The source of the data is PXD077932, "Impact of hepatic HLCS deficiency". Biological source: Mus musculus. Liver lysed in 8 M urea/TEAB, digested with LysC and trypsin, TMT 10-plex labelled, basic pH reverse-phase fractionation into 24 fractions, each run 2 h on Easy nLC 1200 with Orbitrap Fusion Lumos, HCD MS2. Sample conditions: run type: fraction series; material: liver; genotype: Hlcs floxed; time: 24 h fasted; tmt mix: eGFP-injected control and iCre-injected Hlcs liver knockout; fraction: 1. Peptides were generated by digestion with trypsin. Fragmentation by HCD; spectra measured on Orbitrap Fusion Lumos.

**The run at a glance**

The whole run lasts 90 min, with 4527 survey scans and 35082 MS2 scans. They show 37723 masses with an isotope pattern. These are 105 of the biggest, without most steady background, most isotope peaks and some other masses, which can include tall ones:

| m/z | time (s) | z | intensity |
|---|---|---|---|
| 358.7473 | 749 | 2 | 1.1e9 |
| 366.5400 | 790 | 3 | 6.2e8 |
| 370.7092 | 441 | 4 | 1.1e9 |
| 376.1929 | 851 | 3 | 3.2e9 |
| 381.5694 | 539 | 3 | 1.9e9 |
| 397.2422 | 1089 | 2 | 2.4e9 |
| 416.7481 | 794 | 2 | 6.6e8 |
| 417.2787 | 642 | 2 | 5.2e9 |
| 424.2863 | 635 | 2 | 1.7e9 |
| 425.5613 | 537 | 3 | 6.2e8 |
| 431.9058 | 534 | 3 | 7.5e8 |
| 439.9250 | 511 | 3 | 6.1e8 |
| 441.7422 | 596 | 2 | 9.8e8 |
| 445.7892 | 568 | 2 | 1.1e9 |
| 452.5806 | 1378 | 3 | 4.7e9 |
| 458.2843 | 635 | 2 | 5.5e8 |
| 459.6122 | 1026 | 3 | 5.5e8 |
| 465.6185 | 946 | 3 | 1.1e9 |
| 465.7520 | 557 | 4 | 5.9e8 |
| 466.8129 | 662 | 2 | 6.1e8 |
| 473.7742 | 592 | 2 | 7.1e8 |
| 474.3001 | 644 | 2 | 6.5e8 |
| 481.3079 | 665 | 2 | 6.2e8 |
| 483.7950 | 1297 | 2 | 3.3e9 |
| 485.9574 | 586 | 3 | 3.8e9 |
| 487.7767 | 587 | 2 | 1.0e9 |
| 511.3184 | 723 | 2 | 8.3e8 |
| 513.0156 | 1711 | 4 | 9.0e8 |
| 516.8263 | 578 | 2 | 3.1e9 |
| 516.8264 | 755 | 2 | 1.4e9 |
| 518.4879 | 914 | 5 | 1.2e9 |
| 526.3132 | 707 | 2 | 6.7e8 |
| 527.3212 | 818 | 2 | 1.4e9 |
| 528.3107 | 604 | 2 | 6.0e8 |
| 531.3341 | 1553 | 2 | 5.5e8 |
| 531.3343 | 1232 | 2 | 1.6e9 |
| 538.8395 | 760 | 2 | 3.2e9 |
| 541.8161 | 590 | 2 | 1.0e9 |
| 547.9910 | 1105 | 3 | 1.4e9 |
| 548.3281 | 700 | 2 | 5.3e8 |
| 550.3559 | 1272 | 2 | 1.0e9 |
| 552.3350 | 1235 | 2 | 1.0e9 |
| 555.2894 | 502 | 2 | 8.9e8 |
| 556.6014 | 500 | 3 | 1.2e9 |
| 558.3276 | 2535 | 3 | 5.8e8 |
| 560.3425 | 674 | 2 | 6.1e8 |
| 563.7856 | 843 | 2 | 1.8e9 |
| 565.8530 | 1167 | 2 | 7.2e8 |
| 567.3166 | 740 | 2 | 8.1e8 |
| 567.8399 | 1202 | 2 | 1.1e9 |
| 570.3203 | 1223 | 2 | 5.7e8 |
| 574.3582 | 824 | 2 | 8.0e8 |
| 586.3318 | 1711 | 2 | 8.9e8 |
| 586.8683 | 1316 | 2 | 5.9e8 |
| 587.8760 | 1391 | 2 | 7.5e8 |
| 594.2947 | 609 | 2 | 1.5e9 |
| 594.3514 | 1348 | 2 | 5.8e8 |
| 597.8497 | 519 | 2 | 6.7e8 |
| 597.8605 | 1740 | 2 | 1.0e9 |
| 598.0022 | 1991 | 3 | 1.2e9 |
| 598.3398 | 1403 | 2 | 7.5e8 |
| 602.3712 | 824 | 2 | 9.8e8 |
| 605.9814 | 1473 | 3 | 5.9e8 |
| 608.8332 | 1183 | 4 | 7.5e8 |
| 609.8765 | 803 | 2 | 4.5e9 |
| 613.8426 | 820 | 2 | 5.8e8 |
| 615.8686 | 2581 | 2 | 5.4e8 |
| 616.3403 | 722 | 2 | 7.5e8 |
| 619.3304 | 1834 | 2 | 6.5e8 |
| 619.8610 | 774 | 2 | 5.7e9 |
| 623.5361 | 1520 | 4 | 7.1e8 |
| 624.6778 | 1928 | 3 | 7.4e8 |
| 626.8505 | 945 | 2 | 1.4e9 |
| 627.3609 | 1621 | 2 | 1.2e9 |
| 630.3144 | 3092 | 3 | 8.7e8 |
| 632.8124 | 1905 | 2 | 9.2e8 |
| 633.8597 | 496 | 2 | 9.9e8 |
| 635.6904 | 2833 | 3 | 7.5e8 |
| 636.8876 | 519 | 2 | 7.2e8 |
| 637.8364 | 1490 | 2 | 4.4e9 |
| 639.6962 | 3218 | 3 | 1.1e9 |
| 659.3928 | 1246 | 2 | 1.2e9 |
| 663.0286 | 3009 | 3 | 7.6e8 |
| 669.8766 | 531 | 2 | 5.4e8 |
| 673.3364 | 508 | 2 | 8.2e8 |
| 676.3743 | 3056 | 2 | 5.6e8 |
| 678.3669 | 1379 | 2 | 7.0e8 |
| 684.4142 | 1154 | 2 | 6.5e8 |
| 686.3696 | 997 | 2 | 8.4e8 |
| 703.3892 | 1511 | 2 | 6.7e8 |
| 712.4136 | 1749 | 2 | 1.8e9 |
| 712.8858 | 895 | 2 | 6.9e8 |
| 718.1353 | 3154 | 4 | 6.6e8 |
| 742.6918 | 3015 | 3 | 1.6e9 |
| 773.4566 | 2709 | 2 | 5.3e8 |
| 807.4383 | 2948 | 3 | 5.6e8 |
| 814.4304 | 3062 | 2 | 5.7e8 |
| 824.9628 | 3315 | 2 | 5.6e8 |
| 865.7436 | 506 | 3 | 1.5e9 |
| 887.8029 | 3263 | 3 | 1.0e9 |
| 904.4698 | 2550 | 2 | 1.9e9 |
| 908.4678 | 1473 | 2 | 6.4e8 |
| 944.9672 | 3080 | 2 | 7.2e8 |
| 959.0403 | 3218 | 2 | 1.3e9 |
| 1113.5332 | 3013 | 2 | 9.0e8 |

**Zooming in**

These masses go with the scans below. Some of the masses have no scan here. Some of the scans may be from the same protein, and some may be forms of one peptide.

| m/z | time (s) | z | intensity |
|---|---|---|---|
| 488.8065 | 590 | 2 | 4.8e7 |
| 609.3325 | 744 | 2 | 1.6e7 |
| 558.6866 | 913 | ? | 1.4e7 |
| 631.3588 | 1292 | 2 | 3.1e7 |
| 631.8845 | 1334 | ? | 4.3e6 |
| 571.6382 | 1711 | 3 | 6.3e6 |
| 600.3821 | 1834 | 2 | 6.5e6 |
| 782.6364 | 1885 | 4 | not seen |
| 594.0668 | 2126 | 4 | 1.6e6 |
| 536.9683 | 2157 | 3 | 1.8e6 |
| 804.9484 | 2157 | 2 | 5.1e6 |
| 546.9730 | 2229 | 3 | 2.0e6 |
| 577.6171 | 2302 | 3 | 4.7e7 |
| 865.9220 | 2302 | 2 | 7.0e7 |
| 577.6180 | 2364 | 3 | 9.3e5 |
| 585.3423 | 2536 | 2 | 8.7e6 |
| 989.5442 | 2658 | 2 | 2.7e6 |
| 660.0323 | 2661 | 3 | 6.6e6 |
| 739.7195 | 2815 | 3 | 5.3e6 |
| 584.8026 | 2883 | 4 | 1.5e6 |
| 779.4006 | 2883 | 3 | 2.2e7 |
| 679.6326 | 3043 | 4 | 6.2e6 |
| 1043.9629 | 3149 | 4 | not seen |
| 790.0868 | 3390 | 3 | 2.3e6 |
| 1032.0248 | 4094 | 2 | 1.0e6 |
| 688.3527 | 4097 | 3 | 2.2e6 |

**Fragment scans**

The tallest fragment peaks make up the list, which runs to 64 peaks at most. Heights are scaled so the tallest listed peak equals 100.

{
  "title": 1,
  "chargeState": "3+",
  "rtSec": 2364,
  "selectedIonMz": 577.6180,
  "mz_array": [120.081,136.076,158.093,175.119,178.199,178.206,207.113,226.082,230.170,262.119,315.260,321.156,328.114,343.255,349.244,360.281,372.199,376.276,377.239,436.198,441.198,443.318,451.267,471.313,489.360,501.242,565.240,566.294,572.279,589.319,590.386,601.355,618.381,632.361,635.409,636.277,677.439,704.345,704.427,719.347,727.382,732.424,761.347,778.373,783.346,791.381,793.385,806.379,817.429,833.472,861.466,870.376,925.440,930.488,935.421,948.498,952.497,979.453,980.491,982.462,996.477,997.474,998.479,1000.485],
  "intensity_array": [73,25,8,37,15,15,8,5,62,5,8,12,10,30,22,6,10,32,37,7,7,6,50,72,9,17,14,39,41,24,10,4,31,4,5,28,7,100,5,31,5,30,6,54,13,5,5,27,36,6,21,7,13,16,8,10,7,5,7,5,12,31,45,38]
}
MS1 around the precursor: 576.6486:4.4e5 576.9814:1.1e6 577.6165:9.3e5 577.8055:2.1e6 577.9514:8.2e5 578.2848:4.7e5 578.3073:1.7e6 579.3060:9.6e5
Suggested sequence: [TMT6plex]-IQFNESFAEM[Oxidation]NR - 99%
Peak identities:
120.08,imm(F)
158.09,y1-NH3
175.12,y1
230.17,intact tag
315.26,a1
343.26,b1
372.20,y3-CH4SO
436.20,y3
443.32,a2
471.31,b2
501.24,y4-CH4SO
565.24,y4
572.28,y5-CH4SO
590.39,a3
601.36,b3-NH3
618.38,b3
636.28,y5
704.43,a4
719.35,y6-CH4SO
732.42,b4
783.35,y6
806.38,y7-CH4SO
833.47,a5
861.47,b5
870.38,y7
930.49,b6-H2O
935.42,y8-CH4SO
948.50,b6

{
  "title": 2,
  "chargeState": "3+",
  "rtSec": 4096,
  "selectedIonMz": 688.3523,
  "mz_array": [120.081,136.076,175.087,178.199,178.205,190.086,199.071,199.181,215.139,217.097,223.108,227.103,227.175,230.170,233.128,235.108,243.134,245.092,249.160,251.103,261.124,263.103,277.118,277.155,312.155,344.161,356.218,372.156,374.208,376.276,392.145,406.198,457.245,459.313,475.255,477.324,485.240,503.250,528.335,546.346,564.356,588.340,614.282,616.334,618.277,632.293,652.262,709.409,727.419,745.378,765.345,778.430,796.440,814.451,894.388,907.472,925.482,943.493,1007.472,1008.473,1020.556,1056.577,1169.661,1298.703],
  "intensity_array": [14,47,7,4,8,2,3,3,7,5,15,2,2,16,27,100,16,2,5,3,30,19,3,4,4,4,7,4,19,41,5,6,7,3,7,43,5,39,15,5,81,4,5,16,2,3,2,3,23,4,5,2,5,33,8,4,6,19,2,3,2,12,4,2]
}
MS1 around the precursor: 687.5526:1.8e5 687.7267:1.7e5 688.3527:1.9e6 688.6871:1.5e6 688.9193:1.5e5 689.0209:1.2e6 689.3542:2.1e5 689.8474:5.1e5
Suggested sequence: DFEPYLEILESYSTK[TMT6plex] - 99%
Peak identities:
120.08,imm(F)
136.08,imm(Y)
199.18,internal-IL-CO
215.14,internal-LE-CO
223.11,internal-SY-CO
227.10,internal-EP
227.18,internal-IL
230.17,intact tag
233.13,internal-PY-CO
235.11,a2
243.13,internal-LE
245.09,b2-H2O
249.16,internal-YL-CO
251.10,internal-SY
261.12,internal-PY
263.10,b2
277.12,internal-FE
277.16,internal-YL
356.22,internal-LEI
374.21,internal-PYL
376.28,y1
392.15,b3
406.20,internal-YLE
459.31,y2-H2O
477.32,y2
503.25,internal-EPYL
546.35,y3-H2O
564.36,y3
616.33,internal-PYLEI
652.26,b5
709.41,y4-H2O
727.42,y4
765.35,b6
796.44,y5-H2O
814.45,y5
894.39,b7
925.48,y6-H2O
943.49,y6
1007.47,b8
1008.47,b8+i
1056.58,y7
1169.66,y8
1298.70,y9

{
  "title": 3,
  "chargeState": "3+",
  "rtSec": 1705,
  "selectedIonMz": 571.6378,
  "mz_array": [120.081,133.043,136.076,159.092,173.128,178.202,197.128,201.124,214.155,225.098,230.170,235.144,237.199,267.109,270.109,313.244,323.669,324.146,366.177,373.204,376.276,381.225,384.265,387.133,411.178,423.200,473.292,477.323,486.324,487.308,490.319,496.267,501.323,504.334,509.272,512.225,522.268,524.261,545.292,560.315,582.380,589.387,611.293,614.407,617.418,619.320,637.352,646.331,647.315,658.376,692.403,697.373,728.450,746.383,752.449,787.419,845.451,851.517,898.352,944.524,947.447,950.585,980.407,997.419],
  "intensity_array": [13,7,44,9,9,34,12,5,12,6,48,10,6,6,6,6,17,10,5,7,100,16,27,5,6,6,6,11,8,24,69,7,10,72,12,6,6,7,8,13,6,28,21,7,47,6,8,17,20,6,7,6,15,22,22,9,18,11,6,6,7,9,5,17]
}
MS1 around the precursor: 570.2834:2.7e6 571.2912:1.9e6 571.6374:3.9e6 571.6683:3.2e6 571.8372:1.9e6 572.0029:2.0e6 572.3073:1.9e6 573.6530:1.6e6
Suggested sequence: VTWHSPC[Carbamidomethyl]EVLQK[TMT6plex] - 99%
Peak identities:
133.04,imm(C(cam))
159.09,imm(W)
173.13,a2
201.12,b2
230.17,intact tag
376.28,y1
387.13,internal-PC[Carbamidomethyl]E
411.18,internal-WHS
486.32,y2-H2O
487.31,y2-NH3
496.27,a4
504.33,y2
512.23,internal-TWHS
524.26,b4
611.29,b5
617.42,y3
997.42,b8

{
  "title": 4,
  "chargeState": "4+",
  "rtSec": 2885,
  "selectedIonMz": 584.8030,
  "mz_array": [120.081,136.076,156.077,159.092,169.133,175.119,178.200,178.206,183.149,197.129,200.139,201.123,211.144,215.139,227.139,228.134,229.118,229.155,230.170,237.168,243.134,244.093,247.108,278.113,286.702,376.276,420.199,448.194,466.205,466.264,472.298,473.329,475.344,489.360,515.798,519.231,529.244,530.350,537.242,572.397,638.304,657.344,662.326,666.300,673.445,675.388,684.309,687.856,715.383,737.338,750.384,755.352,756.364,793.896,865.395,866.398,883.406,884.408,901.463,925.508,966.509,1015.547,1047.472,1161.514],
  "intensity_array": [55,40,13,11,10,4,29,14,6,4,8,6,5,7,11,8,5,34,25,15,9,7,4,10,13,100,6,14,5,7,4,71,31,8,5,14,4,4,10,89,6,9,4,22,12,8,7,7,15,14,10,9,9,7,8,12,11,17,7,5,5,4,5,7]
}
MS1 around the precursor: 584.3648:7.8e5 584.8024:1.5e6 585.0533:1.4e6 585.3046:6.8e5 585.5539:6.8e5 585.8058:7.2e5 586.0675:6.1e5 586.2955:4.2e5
Suggested sequence: EGAAHAFAQYNLDQFTPVK[TMT6plex] - 99%
Peak identities:
120.08,imm(F)
136.08,imm(Y)
169.13,internal-PV-CO
197.13,internal-PV
200.14,internal-NL-CO
201.12,internal-LD-CO
228.13,internal-NL
229.12,internal-LD
230.17,intact tag
244.09,internal-DQ
278.11,internal-YN
286.70,y3^2
376.28,y1
448.19,b5-H2O
466.21,b5
475.34,y2
519.23,b6-H2O
537.24,b6
572.40,y3
666.30,b7-H2O
673.45,y4
684.31,b7
737.34,b8-H2O
755.35,b8
865.40,b9-H2O
883.41,b9

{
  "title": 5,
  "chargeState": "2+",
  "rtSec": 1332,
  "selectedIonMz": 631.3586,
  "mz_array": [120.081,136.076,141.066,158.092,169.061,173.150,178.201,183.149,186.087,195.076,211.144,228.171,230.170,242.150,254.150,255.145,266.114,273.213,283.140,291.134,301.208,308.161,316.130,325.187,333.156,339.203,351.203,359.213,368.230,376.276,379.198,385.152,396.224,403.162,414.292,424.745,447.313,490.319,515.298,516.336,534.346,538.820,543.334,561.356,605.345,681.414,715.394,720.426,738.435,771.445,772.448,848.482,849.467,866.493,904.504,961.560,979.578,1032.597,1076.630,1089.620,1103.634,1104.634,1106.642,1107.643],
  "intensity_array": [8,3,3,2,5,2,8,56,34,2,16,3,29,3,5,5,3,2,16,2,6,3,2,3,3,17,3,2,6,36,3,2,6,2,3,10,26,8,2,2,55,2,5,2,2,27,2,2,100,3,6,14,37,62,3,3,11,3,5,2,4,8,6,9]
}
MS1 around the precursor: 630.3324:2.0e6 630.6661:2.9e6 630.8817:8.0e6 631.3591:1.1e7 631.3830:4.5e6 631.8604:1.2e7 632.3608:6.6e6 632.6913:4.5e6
Suggested sequence: ANPIQGFSAK[TMT6plex] - 99%
Peak identities:
120.08,imm(F)
158.09,a2
169.06,b2-NH3
183.15,internal-PI-CO
186.09,b2
211.14,internal-PI
230.17,intact tag
242.15,internal-IQ
255.15,a3
266.11,b3-NH3
283.14,b3
325.19,internal-NPI
333.16,internal-QGF
339.20,internal-PIQ
368.23,a4
376.28,y1
379.20,b4-NH3
396.22,b4
424.75,y6-H2O^2
447.31,y2
516.34,y3-H2O
534.35,y3
538.82,y8^2
681.41,y4
720.43,y5-H2O
738.44,y5
848.48,y6-H2O
849.47,y6-NH3
866.49,y6
961.56,y7-H2O
979.58,y7
1076.63,y8

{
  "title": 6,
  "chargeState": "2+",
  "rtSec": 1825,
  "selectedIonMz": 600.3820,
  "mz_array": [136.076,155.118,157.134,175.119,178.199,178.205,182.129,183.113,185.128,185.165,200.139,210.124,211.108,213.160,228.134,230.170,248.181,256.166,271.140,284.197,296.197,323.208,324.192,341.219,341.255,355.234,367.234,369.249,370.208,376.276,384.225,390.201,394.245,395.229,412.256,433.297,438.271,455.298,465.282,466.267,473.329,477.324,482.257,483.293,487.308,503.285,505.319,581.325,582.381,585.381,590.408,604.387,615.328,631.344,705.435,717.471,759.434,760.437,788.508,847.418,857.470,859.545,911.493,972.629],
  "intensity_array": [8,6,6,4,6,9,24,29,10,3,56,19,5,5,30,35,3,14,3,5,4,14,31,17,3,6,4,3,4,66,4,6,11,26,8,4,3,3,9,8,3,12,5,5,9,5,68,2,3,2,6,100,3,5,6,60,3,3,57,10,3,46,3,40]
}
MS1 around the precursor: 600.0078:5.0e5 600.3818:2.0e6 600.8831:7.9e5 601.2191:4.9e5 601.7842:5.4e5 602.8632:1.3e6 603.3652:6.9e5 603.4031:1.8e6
Suggested sequence: QVLAAIVEK[TMT6plex] - 99%
Peak identities:
157.13,internal-LA-CO
185.13,internal-LA
185.17,internal-VL-CO
200.14,a2
210.12,b2-H2O
211.11,b2-NH3
213.16,internal-VL
228.13,b2
230.17,intact tag
256.17,internal-LAA
284.20,internal-VLA
323.21,b3-H2O
324.19,b3-NH3
341.22,b3
355.23,internal-VLAA
369.25,internal-LAAI
376.28,y1
394.25,b4-H2O
395.23,b4-NH3
412.26,b4
455.30,a5
465.28,b5-H2O
466.27,b5-NH3
483.29,b5
487.31,y2-H2O
505.32,y2
604.39,y3
717.47,y4
788.51,y5
859.55,y6
972.63,y7

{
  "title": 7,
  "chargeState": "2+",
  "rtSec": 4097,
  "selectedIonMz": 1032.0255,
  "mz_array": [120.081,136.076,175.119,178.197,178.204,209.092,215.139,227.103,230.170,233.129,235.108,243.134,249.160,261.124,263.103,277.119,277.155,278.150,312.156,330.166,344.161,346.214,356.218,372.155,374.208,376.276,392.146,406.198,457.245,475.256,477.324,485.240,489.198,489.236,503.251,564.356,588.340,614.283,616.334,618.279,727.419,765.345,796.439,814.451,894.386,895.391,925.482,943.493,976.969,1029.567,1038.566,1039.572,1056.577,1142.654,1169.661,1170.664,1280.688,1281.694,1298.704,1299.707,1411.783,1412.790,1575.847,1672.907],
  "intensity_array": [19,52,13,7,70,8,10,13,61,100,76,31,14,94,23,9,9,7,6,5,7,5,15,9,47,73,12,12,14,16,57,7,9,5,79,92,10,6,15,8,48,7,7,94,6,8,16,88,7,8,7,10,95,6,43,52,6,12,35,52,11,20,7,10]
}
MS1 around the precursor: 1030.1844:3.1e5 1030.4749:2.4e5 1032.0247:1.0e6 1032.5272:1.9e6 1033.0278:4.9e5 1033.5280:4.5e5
The same neutral mass as scan 2, in a different charge state and at about the same time. The peaks in common include scan 2's y2, y3, y4, y5, y6, y7, y8 and y9.
Suggested sequence: DFEPYLEILESYSTK[TMT6plex] - 99%
Peak identities:
120.08,imm(F)
136.08,imm(Y)
209.09,internal-EP-H2O
215.14,internal-LE-CO
227.10,internal-EP
230.17,intact tag
233.13,internal-PY-CO
235.11,a2
243.13,internal-LE
249.16,internal-YL-CO
261.12,internal-PY
263.10,b2
277.12,internal-FE
277.16,internal-YL
312.16,internal-LES-H2O
330.17,internal-LES
356.22,internal-LEI
374.21,internal-PYL
376.28,y1
392.15,b3
406.20,internal-YLE
477.32,y2
489.20,b4
503.25,internal-EPYL
564.36,y3
616.33,internal-PYLEI
727.42,y4
765.35,b6
796.44,y5-H2O
814.45,y5
894.39,b7
925.48,y6-H2O
943.49,y6
1038.57,y7-H2O
1056.58,y7
1169.66,y8
1170.66,y8+i
1280.69,y9-H2O
1298.70,y9
1299.71,y9+i
1411.78,y10

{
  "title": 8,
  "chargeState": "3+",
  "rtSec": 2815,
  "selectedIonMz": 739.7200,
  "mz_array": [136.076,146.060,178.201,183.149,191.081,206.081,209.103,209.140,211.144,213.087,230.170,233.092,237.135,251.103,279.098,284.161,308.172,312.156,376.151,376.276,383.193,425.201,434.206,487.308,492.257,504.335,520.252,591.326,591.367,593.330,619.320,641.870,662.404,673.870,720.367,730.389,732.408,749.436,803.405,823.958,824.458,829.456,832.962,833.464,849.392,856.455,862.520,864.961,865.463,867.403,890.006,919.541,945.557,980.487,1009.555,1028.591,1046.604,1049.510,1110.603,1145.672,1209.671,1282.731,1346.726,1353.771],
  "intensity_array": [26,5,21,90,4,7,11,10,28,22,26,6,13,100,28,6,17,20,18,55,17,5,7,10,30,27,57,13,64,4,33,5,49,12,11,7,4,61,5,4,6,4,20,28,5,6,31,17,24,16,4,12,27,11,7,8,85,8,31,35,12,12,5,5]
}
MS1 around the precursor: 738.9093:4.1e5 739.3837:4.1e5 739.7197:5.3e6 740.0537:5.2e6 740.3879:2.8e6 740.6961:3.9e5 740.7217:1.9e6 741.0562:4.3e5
Suggested sequence: DYPLPDVAHVTM[Oxidation]LSASQK[TMT6plex] - 99%
Peak identities:
136.08,imm(Y)
183.15,internal-PL-CO
209.10,internal-AH
209.14,internal-HV-CO
211.14,internal-PL
213.09,internal-PD
230.17,intact tag
237.14,internal-HV
251.10,a2
279.10,b2
308.17,internal-VAH
312.16,internal-PDV
376.15,b3
376.28,y1
383.19,internal-PDVA
487.31,y2-NH3
504.34,y2
520.25,internal-PDVAH
591.37,y3
593.33,internal-PLPDVA
619.32,internal-PDVAHV
641.87,y10-CH4SO^2
662.40,y4
673.87,y10^2
732.41,y5-NH3
749.44,y5
832.96,y14-CH4SO^2
833.46,y14-CH4SO^2+i
856.46,y14-NH3^2
862.52,y6
864.96,y14^2
865.46,y14^2+i
945.56,y7-CH4SO
1009.56,y7
1046.60,y8-CH4SO
1110.60,y8
1145.67,y9-CH4SO
1209.67,y9
1282.73,y10-CH4SO
1346.73,y10
1353.77,y11-CH4SO

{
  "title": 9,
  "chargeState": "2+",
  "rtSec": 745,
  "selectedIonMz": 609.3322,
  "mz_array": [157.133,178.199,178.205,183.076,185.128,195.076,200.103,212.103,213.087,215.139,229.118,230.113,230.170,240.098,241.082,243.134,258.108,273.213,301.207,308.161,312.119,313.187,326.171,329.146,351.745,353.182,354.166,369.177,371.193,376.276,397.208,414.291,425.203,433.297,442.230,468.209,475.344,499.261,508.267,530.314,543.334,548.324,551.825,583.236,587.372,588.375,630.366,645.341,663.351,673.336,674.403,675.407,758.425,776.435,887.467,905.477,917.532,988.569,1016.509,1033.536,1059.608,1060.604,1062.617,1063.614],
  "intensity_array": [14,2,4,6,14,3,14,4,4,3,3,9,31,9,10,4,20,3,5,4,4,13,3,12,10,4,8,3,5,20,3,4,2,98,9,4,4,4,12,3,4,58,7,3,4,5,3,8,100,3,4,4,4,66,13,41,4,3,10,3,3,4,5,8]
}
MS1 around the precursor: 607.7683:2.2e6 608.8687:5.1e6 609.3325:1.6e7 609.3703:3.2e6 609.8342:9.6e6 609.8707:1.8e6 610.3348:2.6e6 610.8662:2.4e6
Suggested sequence: LAQELDDGK[TMT6plex] - 99%
Peak identities:
157.13,a2
185.13,b2
200.10,internal-AQ
215.14,internal-EL-CO
229.12,internal-LD
230.11,internal-QE-CO
230.17,intact tag
240.10,internal-QE-H2O
243.13,internal-EL
258.11,internal-QE
313.19,b3
329.15,internal-AQE
353.18,internal-QEL-H2O
371.19,internal-QEL
376.28,y1
425.20,b4-NH3
433.30,y2
442.23,b4
508.27,y7-H2O^2
530.31,y3-H2O
548.32,y3
645.34,y4-H2O
663.35,y4
758.43,y5-H2O
776.44,y5
887.47,y6-H2O
905.48,y6
1016.51,y7-NH3
1033.54,y7

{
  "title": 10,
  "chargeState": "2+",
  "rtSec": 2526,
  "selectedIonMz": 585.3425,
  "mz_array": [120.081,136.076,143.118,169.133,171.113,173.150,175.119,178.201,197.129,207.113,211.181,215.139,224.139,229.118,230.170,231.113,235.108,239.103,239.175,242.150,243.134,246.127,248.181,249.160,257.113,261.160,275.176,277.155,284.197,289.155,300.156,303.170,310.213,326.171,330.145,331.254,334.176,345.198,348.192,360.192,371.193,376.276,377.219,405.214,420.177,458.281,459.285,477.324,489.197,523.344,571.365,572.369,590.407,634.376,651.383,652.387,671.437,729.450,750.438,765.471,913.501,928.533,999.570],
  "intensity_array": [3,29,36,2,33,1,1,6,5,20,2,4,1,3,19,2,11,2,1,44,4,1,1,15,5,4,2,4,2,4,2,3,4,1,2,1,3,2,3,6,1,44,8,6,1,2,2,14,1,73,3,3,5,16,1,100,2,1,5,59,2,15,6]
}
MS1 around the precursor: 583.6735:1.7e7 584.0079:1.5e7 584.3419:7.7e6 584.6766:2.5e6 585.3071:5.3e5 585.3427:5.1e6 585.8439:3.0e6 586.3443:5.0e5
Suggested sequence: GIAYIEFK[TMT6plex] - 99%
Peak identities:
120.08,imm(F)
136.08,imm(Y)
143.12,a2
171.11,b2
207.11,internal-AY-CO
215.14,internal-IE-CO
224.14,b3-H2O
230.17,intact tag
235.11,internal-AY
242.15,b3
243.13,internal-IE
249.16,internal-YI-CO
277.16,internal-YI
348.19,internal-IAY
376.28,y1
377.22,a4
405.21,b4
523.34,y2
634.38,y3-H2O
652.39,y3
765.47,y4
928.53,y5
999.57,y6

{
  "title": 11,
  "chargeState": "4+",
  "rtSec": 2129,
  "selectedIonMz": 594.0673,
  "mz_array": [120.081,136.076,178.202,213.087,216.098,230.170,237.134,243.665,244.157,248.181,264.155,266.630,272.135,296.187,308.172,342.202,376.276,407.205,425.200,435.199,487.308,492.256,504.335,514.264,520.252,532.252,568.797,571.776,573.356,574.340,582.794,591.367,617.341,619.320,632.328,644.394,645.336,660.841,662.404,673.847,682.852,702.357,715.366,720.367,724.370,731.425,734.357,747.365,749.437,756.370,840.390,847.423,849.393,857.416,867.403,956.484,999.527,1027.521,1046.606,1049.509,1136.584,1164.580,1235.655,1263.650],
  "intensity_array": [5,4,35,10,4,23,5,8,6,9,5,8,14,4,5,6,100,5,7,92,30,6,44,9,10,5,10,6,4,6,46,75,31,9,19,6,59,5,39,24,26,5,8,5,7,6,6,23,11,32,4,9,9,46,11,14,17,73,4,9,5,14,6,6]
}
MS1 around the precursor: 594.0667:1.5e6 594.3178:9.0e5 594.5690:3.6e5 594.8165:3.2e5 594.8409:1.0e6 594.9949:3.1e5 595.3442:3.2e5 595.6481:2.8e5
Relative to scan 8, this peptide measures about 156.10 Da heavier. Recurring here: that scan's y1, y2, y3, y4 and y5. Moved by the same mass: that scan's b2 to 435.20 (b3 here), b3 to 532.25 (b4 here).
Suggested sequence: RDYPLPDVAHVTM[Oxidation]LSASQK[TMT6plex] - 99%
Peak identities:
136.08,imm(Y)
213.09,internal-PD
216.10,internal-SQ
230.17,intact tag
237.13,internal-HV
244.16,y2-NH3^2
266.63,b4^2
272.14,b2
296.19,y3^2
308.17,internal-VAH
376.28,y1
407.21,a3
435.20,b3
487.31,y2-NH3
504.34,y2
514.26,b9^2
520.25,internal-PDVAH
532.25,b4
573.36,y3-H2O
574.34,y3-NH3
582.79,b10^2
591.37,y3
617.34,a5
619.32,internal-PDVAHV
632.33,b11^2
644.39,y4-H2O
645.34,b5
662.40,y4
673.85,b12-H2O^2
682.85,b12^2
731.43,y5-H2O
747.37,b13-H2O^2
749.44,y5
756.37,b13^2
840.39,b7-NH3
847.42,b15-H2O^2
857.42,b7
956.48,b8
999.53,a9
1027.52,b9
1046.61,y8-CH4SO
1136.58,a10
1164.58,b10
1235.66,a11
1263.65,b11

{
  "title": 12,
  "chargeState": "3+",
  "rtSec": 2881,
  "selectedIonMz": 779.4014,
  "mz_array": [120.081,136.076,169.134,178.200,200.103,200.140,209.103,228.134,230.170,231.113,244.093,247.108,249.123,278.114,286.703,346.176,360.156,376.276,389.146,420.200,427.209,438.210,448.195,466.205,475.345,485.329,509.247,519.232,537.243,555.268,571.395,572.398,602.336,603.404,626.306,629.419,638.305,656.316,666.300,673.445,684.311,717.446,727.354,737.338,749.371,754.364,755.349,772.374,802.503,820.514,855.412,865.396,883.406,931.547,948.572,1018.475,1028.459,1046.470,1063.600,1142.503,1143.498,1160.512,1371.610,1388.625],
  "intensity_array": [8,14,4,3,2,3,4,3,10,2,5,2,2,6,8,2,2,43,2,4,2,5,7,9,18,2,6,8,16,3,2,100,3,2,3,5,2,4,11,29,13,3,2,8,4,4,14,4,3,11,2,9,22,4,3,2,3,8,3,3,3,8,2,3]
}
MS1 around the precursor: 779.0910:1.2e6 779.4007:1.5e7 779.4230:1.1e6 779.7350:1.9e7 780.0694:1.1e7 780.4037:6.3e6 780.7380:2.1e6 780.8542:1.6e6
Same neutral mass as scan 4, at another charge and at about the same time. Recurring here: that scan's b7, b8, b9, y1, y2, y3, y3^2 and y4.
Suggested sequence: EGAAHAFAQYNLDQFTPVK[TMT6plex] - 99%
Peak identities:
120.08,imm(F)
136.08,imm(Y)
200.10,internal-AQ
200.14,internal-NL-CO
209.10,internal-AH
228.13,internal-NL
230.17,intact tag
231.11,internal-FT-H2O
244.09,internal-DQ
249.12,internal-FT
278.11,internal-YN
286.70,y3^2
346.18,internal-FTP
376.28,y1
427.21,internal-AHAF
438.21,a5
448.20,b5-H2O
466.21,b5
475.35,y2
509.25,a6
519.23,b6-H2O
537.24,b6
572.40,y3
656.32,a7
666.30,b7-H2O
673.45,y4
684.31,b7
727.35,a8
737.34,b8-H2O
755.35,b8
802.50,y5-H2O
820.51,y5
855.41,a9
865.40,b9-H2O
883.41,b9
931.55,y6-NH3
948.57,y6
1018.48,a10
1028.46,b10-H2O
1046.47,b10
1063.60,y7
1142.50,b11-H2O
1143.50,b11-H2O+i
1160.51,b11
1371.61,b13-NH3
1388.63,b13

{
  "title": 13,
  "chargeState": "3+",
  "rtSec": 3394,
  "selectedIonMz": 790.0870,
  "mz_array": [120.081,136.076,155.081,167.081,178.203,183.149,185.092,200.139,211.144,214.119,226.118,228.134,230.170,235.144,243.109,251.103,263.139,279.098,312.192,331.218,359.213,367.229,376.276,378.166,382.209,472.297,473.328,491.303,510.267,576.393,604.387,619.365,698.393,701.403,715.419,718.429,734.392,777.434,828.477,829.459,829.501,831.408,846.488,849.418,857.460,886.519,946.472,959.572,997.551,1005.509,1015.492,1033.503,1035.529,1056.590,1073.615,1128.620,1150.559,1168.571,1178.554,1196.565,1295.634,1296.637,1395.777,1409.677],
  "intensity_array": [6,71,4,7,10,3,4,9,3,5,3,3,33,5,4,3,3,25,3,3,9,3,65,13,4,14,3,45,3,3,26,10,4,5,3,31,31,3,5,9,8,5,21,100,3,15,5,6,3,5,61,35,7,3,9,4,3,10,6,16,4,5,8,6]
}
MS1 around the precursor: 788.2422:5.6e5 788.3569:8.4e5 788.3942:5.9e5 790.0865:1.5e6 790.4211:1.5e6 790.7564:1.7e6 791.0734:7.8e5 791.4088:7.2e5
Suggested sequence: [TMT6plex]-ELFDDPSYVNIQNLDK[TMT6plex] - 99%
Peak identities:
120.08,imm(F)
136.08,imm(Y)
167.08,internal-PS-H2O
185.09,internal-PS
200.14,internal-NI-CO
214.12,internal-VN
228.13,internal-NI
230.17,intact tag
235.14,internal-YV-CO
243.11,internal-QN
251.10,internal-SY
263.14,internal-YV
331.22,a1
359.21,b1
376.28,y1
472.30,b2
491.30,y2
604.39,y3
619.37,b3
701.40,y4-NH3
718.43,y4
734.39,b4
828.48,y5-H2O
829.46,y5-NH3
831.41,b5-H2O
846.49,y5
849.42,b5
946.47,b6
959.57,y6
1005.51,a7
1015.49,b7-H2O
1033.50,b7
1056.59,y7-NH3
1073.62,y7
1168.57,a8
1178.55,b8-H2O
1196.57,b8
1295.63,b9
1296.64,b9+i
1409.68,b10

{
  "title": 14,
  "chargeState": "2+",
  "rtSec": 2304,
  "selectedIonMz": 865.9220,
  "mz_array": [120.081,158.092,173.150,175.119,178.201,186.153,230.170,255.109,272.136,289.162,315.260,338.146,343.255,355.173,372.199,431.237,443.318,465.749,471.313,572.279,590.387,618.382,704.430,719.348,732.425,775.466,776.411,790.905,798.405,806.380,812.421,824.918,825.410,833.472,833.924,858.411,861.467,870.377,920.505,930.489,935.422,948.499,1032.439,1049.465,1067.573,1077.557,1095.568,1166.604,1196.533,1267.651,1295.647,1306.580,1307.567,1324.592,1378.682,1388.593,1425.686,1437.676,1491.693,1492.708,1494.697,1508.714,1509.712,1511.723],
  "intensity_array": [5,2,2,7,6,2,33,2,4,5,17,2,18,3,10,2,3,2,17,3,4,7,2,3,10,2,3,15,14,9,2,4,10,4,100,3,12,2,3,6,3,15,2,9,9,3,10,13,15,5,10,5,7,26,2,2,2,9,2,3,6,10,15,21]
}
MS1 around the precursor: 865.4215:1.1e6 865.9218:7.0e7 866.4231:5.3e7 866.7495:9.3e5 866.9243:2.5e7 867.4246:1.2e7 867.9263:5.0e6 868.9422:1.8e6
The same neutral mass as scan 1, in a different charge state. Recurring here: that scan's b1, b2, b3, b4, b5, b6, y1 and y7.
Suggested sequence: [TMT6plex]-IQFNESFAEM[Oxidation]NR - 99%
Peak identities:
120.08,imm(F)
158.09,y1-NH3
175.12,y1
230.17,intact tag
272.14,y2-NH3
289.16,y2
315.26,a1
343.26,b1
372.20,y3-CH4SO
443.32,a2
471.31,b2
572.28,y5-CH4SO
590.39,a3
618.38,b3
704.43,a4
719.35,y6-CH4SO
732.43,b4
806.38,y7-CH4SO
833.47,a5
833.92,precursor-CH4SO^2
861.47,b5
870.38,y7
920.51,a6
930.49,b6-H2O
935.42,y8-CH4SO
948.50,b6
1049.47,y9-CH4SO
1067.57,a7
1077.56,b7-H2O
1095.57,b7
1166.60,b8
1196.53,y10-CH4SO
1267.65,a9
1295.65,b9
1324.59,y11-CH4SO
1378.68,b10-CH4SO
1388.59,y11

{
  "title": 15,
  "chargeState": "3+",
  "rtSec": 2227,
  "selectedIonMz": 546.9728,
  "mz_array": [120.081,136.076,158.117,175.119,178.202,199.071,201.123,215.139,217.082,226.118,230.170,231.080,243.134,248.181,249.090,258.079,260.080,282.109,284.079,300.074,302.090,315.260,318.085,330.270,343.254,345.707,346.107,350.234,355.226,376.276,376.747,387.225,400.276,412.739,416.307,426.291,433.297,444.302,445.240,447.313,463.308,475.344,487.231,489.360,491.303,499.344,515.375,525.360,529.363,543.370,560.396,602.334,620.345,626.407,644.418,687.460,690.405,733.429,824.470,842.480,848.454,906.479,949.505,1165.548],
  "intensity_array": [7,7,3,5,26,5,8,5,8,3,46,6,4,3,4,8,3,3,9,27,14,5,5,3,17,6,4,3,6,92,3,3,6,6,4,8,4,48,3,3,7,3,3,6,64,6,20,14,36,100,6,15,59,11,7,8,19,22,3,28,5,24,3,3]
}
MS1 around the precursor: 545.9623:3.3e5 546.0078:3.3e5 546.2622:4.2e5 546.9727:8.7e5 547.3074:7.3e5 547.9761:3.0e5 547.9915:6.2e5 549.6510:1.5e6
Suggested sequence: [TMT6plex]-LTVM[Oxidation]TDLEDK[TMT6plex] - 99%
Peak identities:
199.07,internal-TD-H2O
201.12,internal-TV
215.14,internal-LE-CO
217.08,internal-TD
230.17,intact tag
231.08,internal-M[Oxidation]T-H2O
243.13,internal-LE
249.09,internal-M[Oxidation]T
315.26,a1
343.25,b1
376.28,y1
416.31,a2
426.29,b2-H2O
444.30,b2
491.30,y2
515.38,a3
525.36,b3-H2O
543.37,b3
602.33,y3-H2O
620.35,y3
626.41,b4-CH4SO
690.41,b4
733.43,y4
842.48,b6-CH4SO
848.45,y5
906.48,b6
949.51,y6

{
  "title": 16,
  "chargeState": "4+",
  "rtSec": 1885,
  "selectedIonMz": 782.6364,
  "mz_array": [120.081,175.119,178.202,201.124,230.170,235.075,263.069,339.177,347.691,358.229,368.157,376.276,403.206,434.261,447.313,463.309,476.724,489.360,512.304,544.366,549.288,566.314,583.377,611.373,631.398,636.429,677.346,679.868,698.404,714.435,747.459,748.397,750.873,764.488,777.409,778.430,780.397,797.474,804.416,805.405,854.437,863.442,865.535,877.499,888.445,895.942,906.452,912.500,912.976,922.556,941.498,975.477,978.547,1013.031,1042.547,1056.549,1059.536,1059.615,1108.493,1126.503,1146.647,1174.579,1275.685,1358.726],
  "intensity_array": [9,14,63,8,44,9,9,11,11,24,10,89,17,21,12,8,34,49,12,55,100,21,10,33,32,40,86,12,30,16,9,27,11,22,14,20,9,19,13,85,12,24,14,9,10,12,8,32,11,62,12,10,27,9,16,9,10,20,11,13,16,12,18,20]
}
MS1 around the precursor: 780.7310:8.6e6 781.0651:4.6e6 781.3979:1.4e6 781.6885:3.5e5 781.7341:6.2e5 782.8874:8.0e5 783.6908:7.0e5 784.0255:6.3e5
Suggested sequence: [TMT6plex]-GFDQQM[Oxidation]SSLVTEHM[Oxidation]ESHGTQFLK[TMT6plex] - 99%
Peak identities:
120.08,imm(F)
201.12,internal-SL
230.17,intact tag
235.08,internal-M[Oxidation]S
368.16,internal-TEH
376.28,y1
434.26,b2
489.36,y2
549.29,b3
636.43,y3
677.35,b4
747.46,y4-NH3
748.40,y11-CH4SO^2
764.49,y4
777.41,a5
780.40,y11^2
805.41,b5
865.54,y5
888.45,b6-CH4SO
922.56,y6
975.48,b7-CH4SO
1059.62,y7
1108.49,b8-H2O
1126.50,b8
1146.65,y8
1275.69,y9
1358.73,y10-CH4SO

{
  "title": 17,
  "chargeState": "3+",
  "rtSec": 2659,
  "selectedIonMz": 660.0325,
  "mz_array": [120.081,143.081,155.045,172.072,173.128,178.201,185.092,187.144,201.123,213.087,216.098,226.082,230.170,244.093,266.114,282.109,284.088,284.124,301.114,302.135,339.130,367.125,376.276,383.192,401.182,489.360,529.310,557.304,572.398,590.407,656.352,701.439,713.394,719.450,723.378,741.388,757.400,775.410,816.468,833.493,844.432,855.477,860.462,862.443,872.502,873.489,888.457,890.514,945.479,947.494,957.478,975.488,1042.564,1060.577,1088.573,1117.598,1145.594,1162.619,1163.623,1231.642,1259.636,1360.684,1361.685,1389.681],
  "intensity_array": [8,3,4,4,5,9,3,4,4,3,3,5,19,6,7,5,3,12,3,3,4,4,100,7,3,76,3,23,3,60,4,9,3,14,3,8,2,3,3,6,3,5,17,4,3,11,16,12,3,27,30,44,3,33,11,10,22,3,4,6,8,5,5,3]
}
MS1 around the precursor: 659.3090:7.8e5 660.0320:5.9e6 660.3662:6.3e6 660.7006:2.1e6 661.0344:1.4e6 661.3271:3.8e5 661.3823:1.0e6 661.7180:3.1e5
Suggested sequence: [Acetyl]-ASTVRPSFSLGNETLK[TMT6plex] - 99%
Peak identities:
120.08,imm(F)
172.07,internal-GN
173.13,internal-TV-CO
185.09,internal-PS
201.12,internal-TV
216.10,internal-NE-CO
226.08,internal-NE-H2O
230.17,intact tag
244.09,internal-NE
284.12,b3-H2O
301.11,internal-GNE
302.14,b3
376.28,y1
383.19,b4-H2O
489.36,y2
529.31,a5
557.30,b5
572.40,y3-H2O
590.41,y3
701.44,y4-H2O
713.39,a7
719.45,y4
723.38,b7-H2O
741.39,b7
816.47,y5-NH3
833.49,y5
860.46,a8
872.50,y6-H2O
873.49,y6-NH3
888.46,b8
890.51,y6
947.49,a9
957.48,b9-H2O
975.49,b9
1060.58,a10
1088.57,b10
1117.60,a11
1145.59,b11
1231.64,a12
1259.64,b12

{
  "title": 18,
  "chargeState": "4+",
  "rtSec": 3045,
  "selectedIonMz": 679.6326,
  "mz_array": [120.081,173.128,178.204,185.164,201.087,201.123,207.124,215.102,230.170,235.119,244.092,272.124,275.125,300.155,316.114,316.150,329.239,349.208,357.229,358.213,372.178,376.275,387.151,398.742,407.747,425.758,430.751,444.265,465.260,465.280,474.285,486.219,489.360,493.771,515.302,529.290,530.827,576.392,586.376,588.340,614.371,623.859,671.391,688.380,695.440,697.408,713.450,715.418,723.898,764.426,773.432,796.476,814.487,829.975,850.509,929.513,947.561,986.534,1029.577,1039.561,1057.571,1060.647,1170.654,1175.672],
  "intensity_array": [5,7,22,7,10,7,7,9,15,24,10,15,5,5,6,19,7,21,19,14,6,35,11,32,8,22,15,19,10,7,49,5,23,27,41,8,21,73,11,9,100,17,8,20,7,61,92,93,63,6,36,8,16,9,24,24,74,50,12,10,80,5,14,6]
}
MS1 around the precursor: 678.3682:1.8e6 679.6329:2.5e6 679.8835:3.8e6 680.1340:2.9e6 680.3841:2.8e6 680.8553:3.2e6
Suggested sequence: [TMT6plex]-VDAVTVDGALVAEADLPHHSLK[TMT6plex] - 99%
Peak identities:
173.13,internal-VT-CO
201.09,internal-AE
201.12,internal-VT
207.12,internal-PH-CO
215.10,internal-VD
230.17,intact tag
235.12,internal-PH
244.09,internal-DGA
272.12,internal-VDG
275.13,internal-HH
300.16,internal-VAE
316.11,internal-EAD
316.15,internal-TVD
329.24,b1
357.23,y4^2
372.18,internal-PHH
376.28,y1
387.15,internal-AEAD
425.76,y5^2
444.27,b2
465.28,y6-H2O^2
474.29,y6^2
489.36,y2
515.30,b3
530.83,y7^2
576.39,y3
586.38,a4
588.34,y8^2
614.37,b4
623.86,y9^2
688.38,y10^2
695.44,y4-H2O
697.41,b5-H2O
713.45,y4
715.42,b5
723.90,y11^2
764.43,y12-H2O^2
773.43,y12^2
796.48,b6-H2O
814.49,b6
829.98,y13^2
850.51,y5
929.51,b7
947.56,y6
986.53,b8
1029.58,a9
1039.56,b9-H2O
1057.57,b9
1060.65,y7
1170.65,b10
1175.67,y8

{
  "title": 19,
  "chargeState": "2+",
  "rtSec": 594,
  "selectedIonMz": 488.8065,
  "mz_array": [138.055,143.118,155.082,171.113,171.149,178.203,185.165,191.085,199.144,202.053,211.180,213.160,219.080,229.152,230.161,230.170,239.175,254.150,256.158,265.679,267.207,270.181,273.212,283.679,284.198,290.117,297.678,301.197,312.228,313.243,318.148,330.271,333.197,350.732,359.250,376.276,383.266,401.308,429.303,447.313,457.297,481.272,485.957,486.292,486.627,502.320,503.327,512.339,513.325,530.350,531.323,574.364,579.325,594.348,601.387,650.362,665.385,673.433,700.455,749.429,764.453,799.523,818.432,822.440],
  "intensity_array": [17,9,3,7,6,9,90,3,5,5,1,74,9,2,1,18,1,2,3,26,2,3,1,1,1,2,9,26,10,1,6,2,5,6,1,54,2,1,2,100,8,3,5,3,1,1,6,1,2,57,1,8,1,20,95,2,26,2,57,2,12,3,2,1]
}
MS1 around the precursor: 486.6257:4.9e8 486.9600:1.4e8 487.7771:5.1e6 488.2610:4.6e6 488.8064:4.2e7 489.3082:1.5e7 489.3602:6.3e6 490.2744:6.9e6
Suggested sequence: IVVAM[Oxidation]AK[TMT6plex] - 99%
Peak identities:
143.12,internal-VA-CO
171.11,internal-VA
171.15,internal-VV-CO
185.17,a2
191.09,internal-AM[Oxidation]-CO
199.14,internal-VV
213.16,b2
219.08,internal-AM[Oxidation]
230.17,intact tag
270.18,internal-VVA
290.12,internal-AM[Oxidation]A
301.20,y4-CH4SO^2
312.23,b3
318.15,internal-VAM[Oxidation]
333.20,y4^2
359.25,y1-NH3
376.28,y1
383.27,b4
429.30,y2-H2O
447.31,y2
530.35,y3-CH4SO
594.35,y3
601.39,y4-CH4SO
665.39,y4
700.46,y5-CH4SO
764.45,y5
799.52,y6-CH4SO

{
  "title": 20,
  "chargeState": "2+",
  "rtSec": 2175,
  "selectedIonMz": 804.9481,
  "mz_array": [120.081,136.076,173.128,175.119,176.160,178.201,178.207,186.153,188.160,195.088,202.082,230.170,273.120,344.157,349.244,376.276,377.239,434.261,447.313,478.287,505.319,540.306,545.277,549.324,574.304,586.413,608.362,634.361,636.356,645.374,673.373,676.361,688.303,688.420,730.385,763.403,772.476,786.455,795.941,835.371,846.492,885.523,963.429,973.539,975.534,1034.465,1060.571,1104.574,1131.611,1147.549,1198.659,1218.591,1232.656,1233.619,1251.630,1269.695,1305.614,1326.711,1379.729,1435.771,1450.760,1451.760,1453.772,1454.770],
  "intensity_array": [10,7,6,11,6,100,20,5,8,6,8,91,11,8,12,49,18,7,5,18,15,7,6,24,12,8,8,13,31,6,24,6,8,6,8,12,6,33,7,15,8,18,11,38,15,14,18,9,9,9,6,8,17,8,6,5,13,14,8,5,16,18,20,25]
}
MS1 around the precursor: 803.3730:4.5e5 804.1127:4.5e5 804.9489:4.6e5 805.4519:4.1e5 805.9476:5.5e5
Suggested sequence: [TMT6plex]-FTASPLEEEK[TMT6plex] - 99%
Peak identities:
120.08,imm(F)
230.17,intact tag
349.24,a1
376.28,y1
377.24,b1
478.29,b2
505.32,y2
549.32,b3
608.36,a4
634.36,y3
636.36,b4
763.40,y4
795.94,precursor-H2O^2
846.49,b6
973.54,y6
975.53,b7
1060.57,y7
1104.57,b8
1131.61,y8
1232.66,y9
1233.62,b9

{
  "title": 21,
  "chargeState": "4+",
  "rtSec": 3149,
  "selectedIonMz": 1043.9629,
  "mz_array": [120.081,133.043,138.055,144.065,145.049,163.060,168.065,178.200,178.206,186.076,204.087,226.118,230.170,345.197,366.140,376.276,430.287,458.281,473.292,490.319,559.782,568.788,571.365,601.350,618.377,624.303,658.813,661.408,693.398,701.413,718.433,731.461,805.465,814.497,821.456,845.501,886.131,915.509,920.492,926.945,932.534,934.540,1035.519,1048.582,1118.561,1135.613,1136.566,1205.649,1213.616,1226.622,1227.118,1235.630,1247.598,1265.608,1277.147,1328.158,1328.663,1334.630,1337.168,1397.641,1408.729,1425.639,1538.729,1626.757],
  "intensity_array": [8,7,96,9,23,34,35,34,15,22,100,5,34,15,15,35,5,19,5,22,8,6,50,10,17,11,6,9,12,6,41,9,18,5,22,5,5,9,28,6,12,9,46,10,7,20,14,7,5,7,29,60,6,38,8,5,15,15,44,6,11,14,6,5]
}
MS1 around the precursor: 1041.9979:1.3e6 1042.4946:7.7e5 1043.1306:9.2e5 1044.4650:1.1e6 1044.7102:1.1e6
Suggested sequence: [TMT6plex]-DLLFSDDTEC[Carbamidomethyl]LSNLQN[Glycan:HexNAc2Hex8]K[TMT6plex] - 90%
Peak identities:
120.08,imm(F)
133.04,imm(C(cam))
138.06,oxonium HexNAc fragment
144.07,oxonium HexNAc fragment
168.07,oxonium HexNAc-2H2O
186.08,oxonium HexNAc-H2O
204.09,oxonium HexNAc
230.17,intact tag
345.20,b1
366.14,oxonium HexHexNAc
376.28,y1
430.29,a2
458.28,b2
473.29,y2-NH3
490.32,y2
571.37,b3
601.35,y3-NH3
618.38,y3
718.43,b4
731.46,y4
805.47,b5
845.50,y5
915.51,y6-NH3
920.49,b6
932.53,y6
1035.52,b7
1118.56,b8-H2O
1136.57,b8
1205.65,y8
1235.63,Y0^2
1247.60,b9-H2O
1265.61,b9
1337.17,Y1^2
1397.64,a10
1425.64,b10
1538.73,b11

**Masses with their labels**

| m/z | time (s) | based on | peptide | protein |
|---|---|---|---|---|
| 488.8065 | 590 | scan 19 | IVVAM[Oxidation]AK[TMT6plex] | Echs1 |
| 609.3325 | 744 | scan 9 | LAQELDDGK[TMT6plex] | Pgm3 |
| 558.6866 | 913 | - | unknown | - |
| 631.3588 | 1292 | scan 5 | ANPIQGFSAK[TMT6plex] | Cox4i1 |
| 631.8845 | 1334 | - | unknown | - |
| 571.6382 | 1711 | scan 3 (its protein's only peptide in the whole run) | VTWHSPC[Carbamidomethyl]EVLQK[TMT6plex] | Mlycd (rests on one peptide) |
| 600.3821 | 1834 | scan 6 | QVLAAIVEK[TMT6plex] | Pgm3 |
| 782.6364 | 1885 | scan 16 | [TMT6plex]-GFDQQM[Oxidation]SSLVTEHM[Oxidation]ESHGTQFLK[TMT6plex] | Txnrd2 |
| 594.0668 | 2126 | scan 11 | RDYPLPDVAHVTM[Oxidation]LSASQK[TMT6plex] | Cox4i1 |
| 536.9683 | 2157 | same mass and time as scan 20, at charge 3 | [TMT6plex]-FTASPLEEEK[TMT6plex] | Blvra |
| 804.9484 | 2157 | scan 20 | [TMT6plex]-FTASPLEEEK[TMT6plex] | Blvra |
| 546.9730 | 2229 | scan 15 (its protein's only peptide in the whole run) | [TMT6plex]-LTVM[Oxidation]TDLEDK[TMT6plex] | Lman2 (rests on one peptide) |
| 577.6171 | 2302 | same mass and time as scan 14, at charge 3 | [TMT6plex]-IQFNESFAEM[Oxidation]NR | Cox4i1 |
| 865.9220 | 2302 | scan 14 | [TMT6plex]-IQFNESFAEM[Oxidation]NR | Cox4i1 |
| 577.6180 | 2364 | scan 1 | [TMT6plex]-IQFNESFAEM[Oxidation]NR | Cox4i1 |
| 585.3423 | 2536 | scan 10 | GIAYIEFK[TMT6plex] | Ncl |
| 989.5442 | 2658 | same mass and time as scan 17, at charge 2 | [Acetyl]-ASTVRPSFSLGNETLK[TMT6plex] | Pepd |
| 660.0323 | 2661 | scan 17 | [Acetyl]-ASTVRPSFSLGNETLK[TMT6plex] | Pepd |
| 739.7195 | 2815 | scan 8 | DYPLPDVAHVTM[Oxidation]LSASQK[TMT6plex] | Cox4i1 |
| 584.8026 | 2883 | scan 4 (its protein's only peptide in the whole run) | EGAAHAFAQYNLDQFTPVK[TMT6plex] | Capza2 (rests on one peptide) |
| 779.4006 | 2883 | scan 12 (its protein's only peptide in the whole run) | EGAAHAFAQYNLDQFTPVK[TMT6plex] | Capza2 (rests on one peptide) |
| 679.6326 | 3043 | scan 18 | [TMT6plex]-VDAVTVDGALVAEADLPHHSLK[TMT6plex] | Inhca |
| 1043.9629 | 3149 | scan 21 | [TMT6plex]-DLLFSDDTEC[Carbamidomethyl]LSNLQN[Glycan:HexNAc2Hex8]K[TMT6plex] | Inhca |
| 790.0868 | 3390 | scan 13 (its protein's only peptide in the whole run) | [TMT6plex]-ELFDDPSYVNIQNLDK[TMT6plex] | Shc1 (rests on one peptide) |
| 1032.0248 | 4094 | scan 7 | DFEPYLEILESYSTK[TMT6plex] | Sgpl1 |
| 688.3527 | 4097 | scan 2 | DFEPYLEILESYSTK[TMT6plex] | Sgpl1 |

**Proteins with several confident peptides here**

- Scans 1, 5, 8, 11 and 14: 4 peptides of Cytochrome c oxidase subunit 4 isoform 1, mitochondrial (Cox4i1, P19783). These scans cover residues 42-60, 84-95 and 150-159 of its 169 residues.
- Scans 6 and 9: 2 peptides of Phosphoacetylglucosamine mutase (Pgm3, Q9CYR6). These scans cover residues 104-112 and 390-398 of its 542 residues.
- Scans 18 and 21: 2 peptides of Inhibitor of carbonic anhydrase (Inhca, Q9DBD0). These scans cover residues 76-97 and 649-665 of its 700 residues.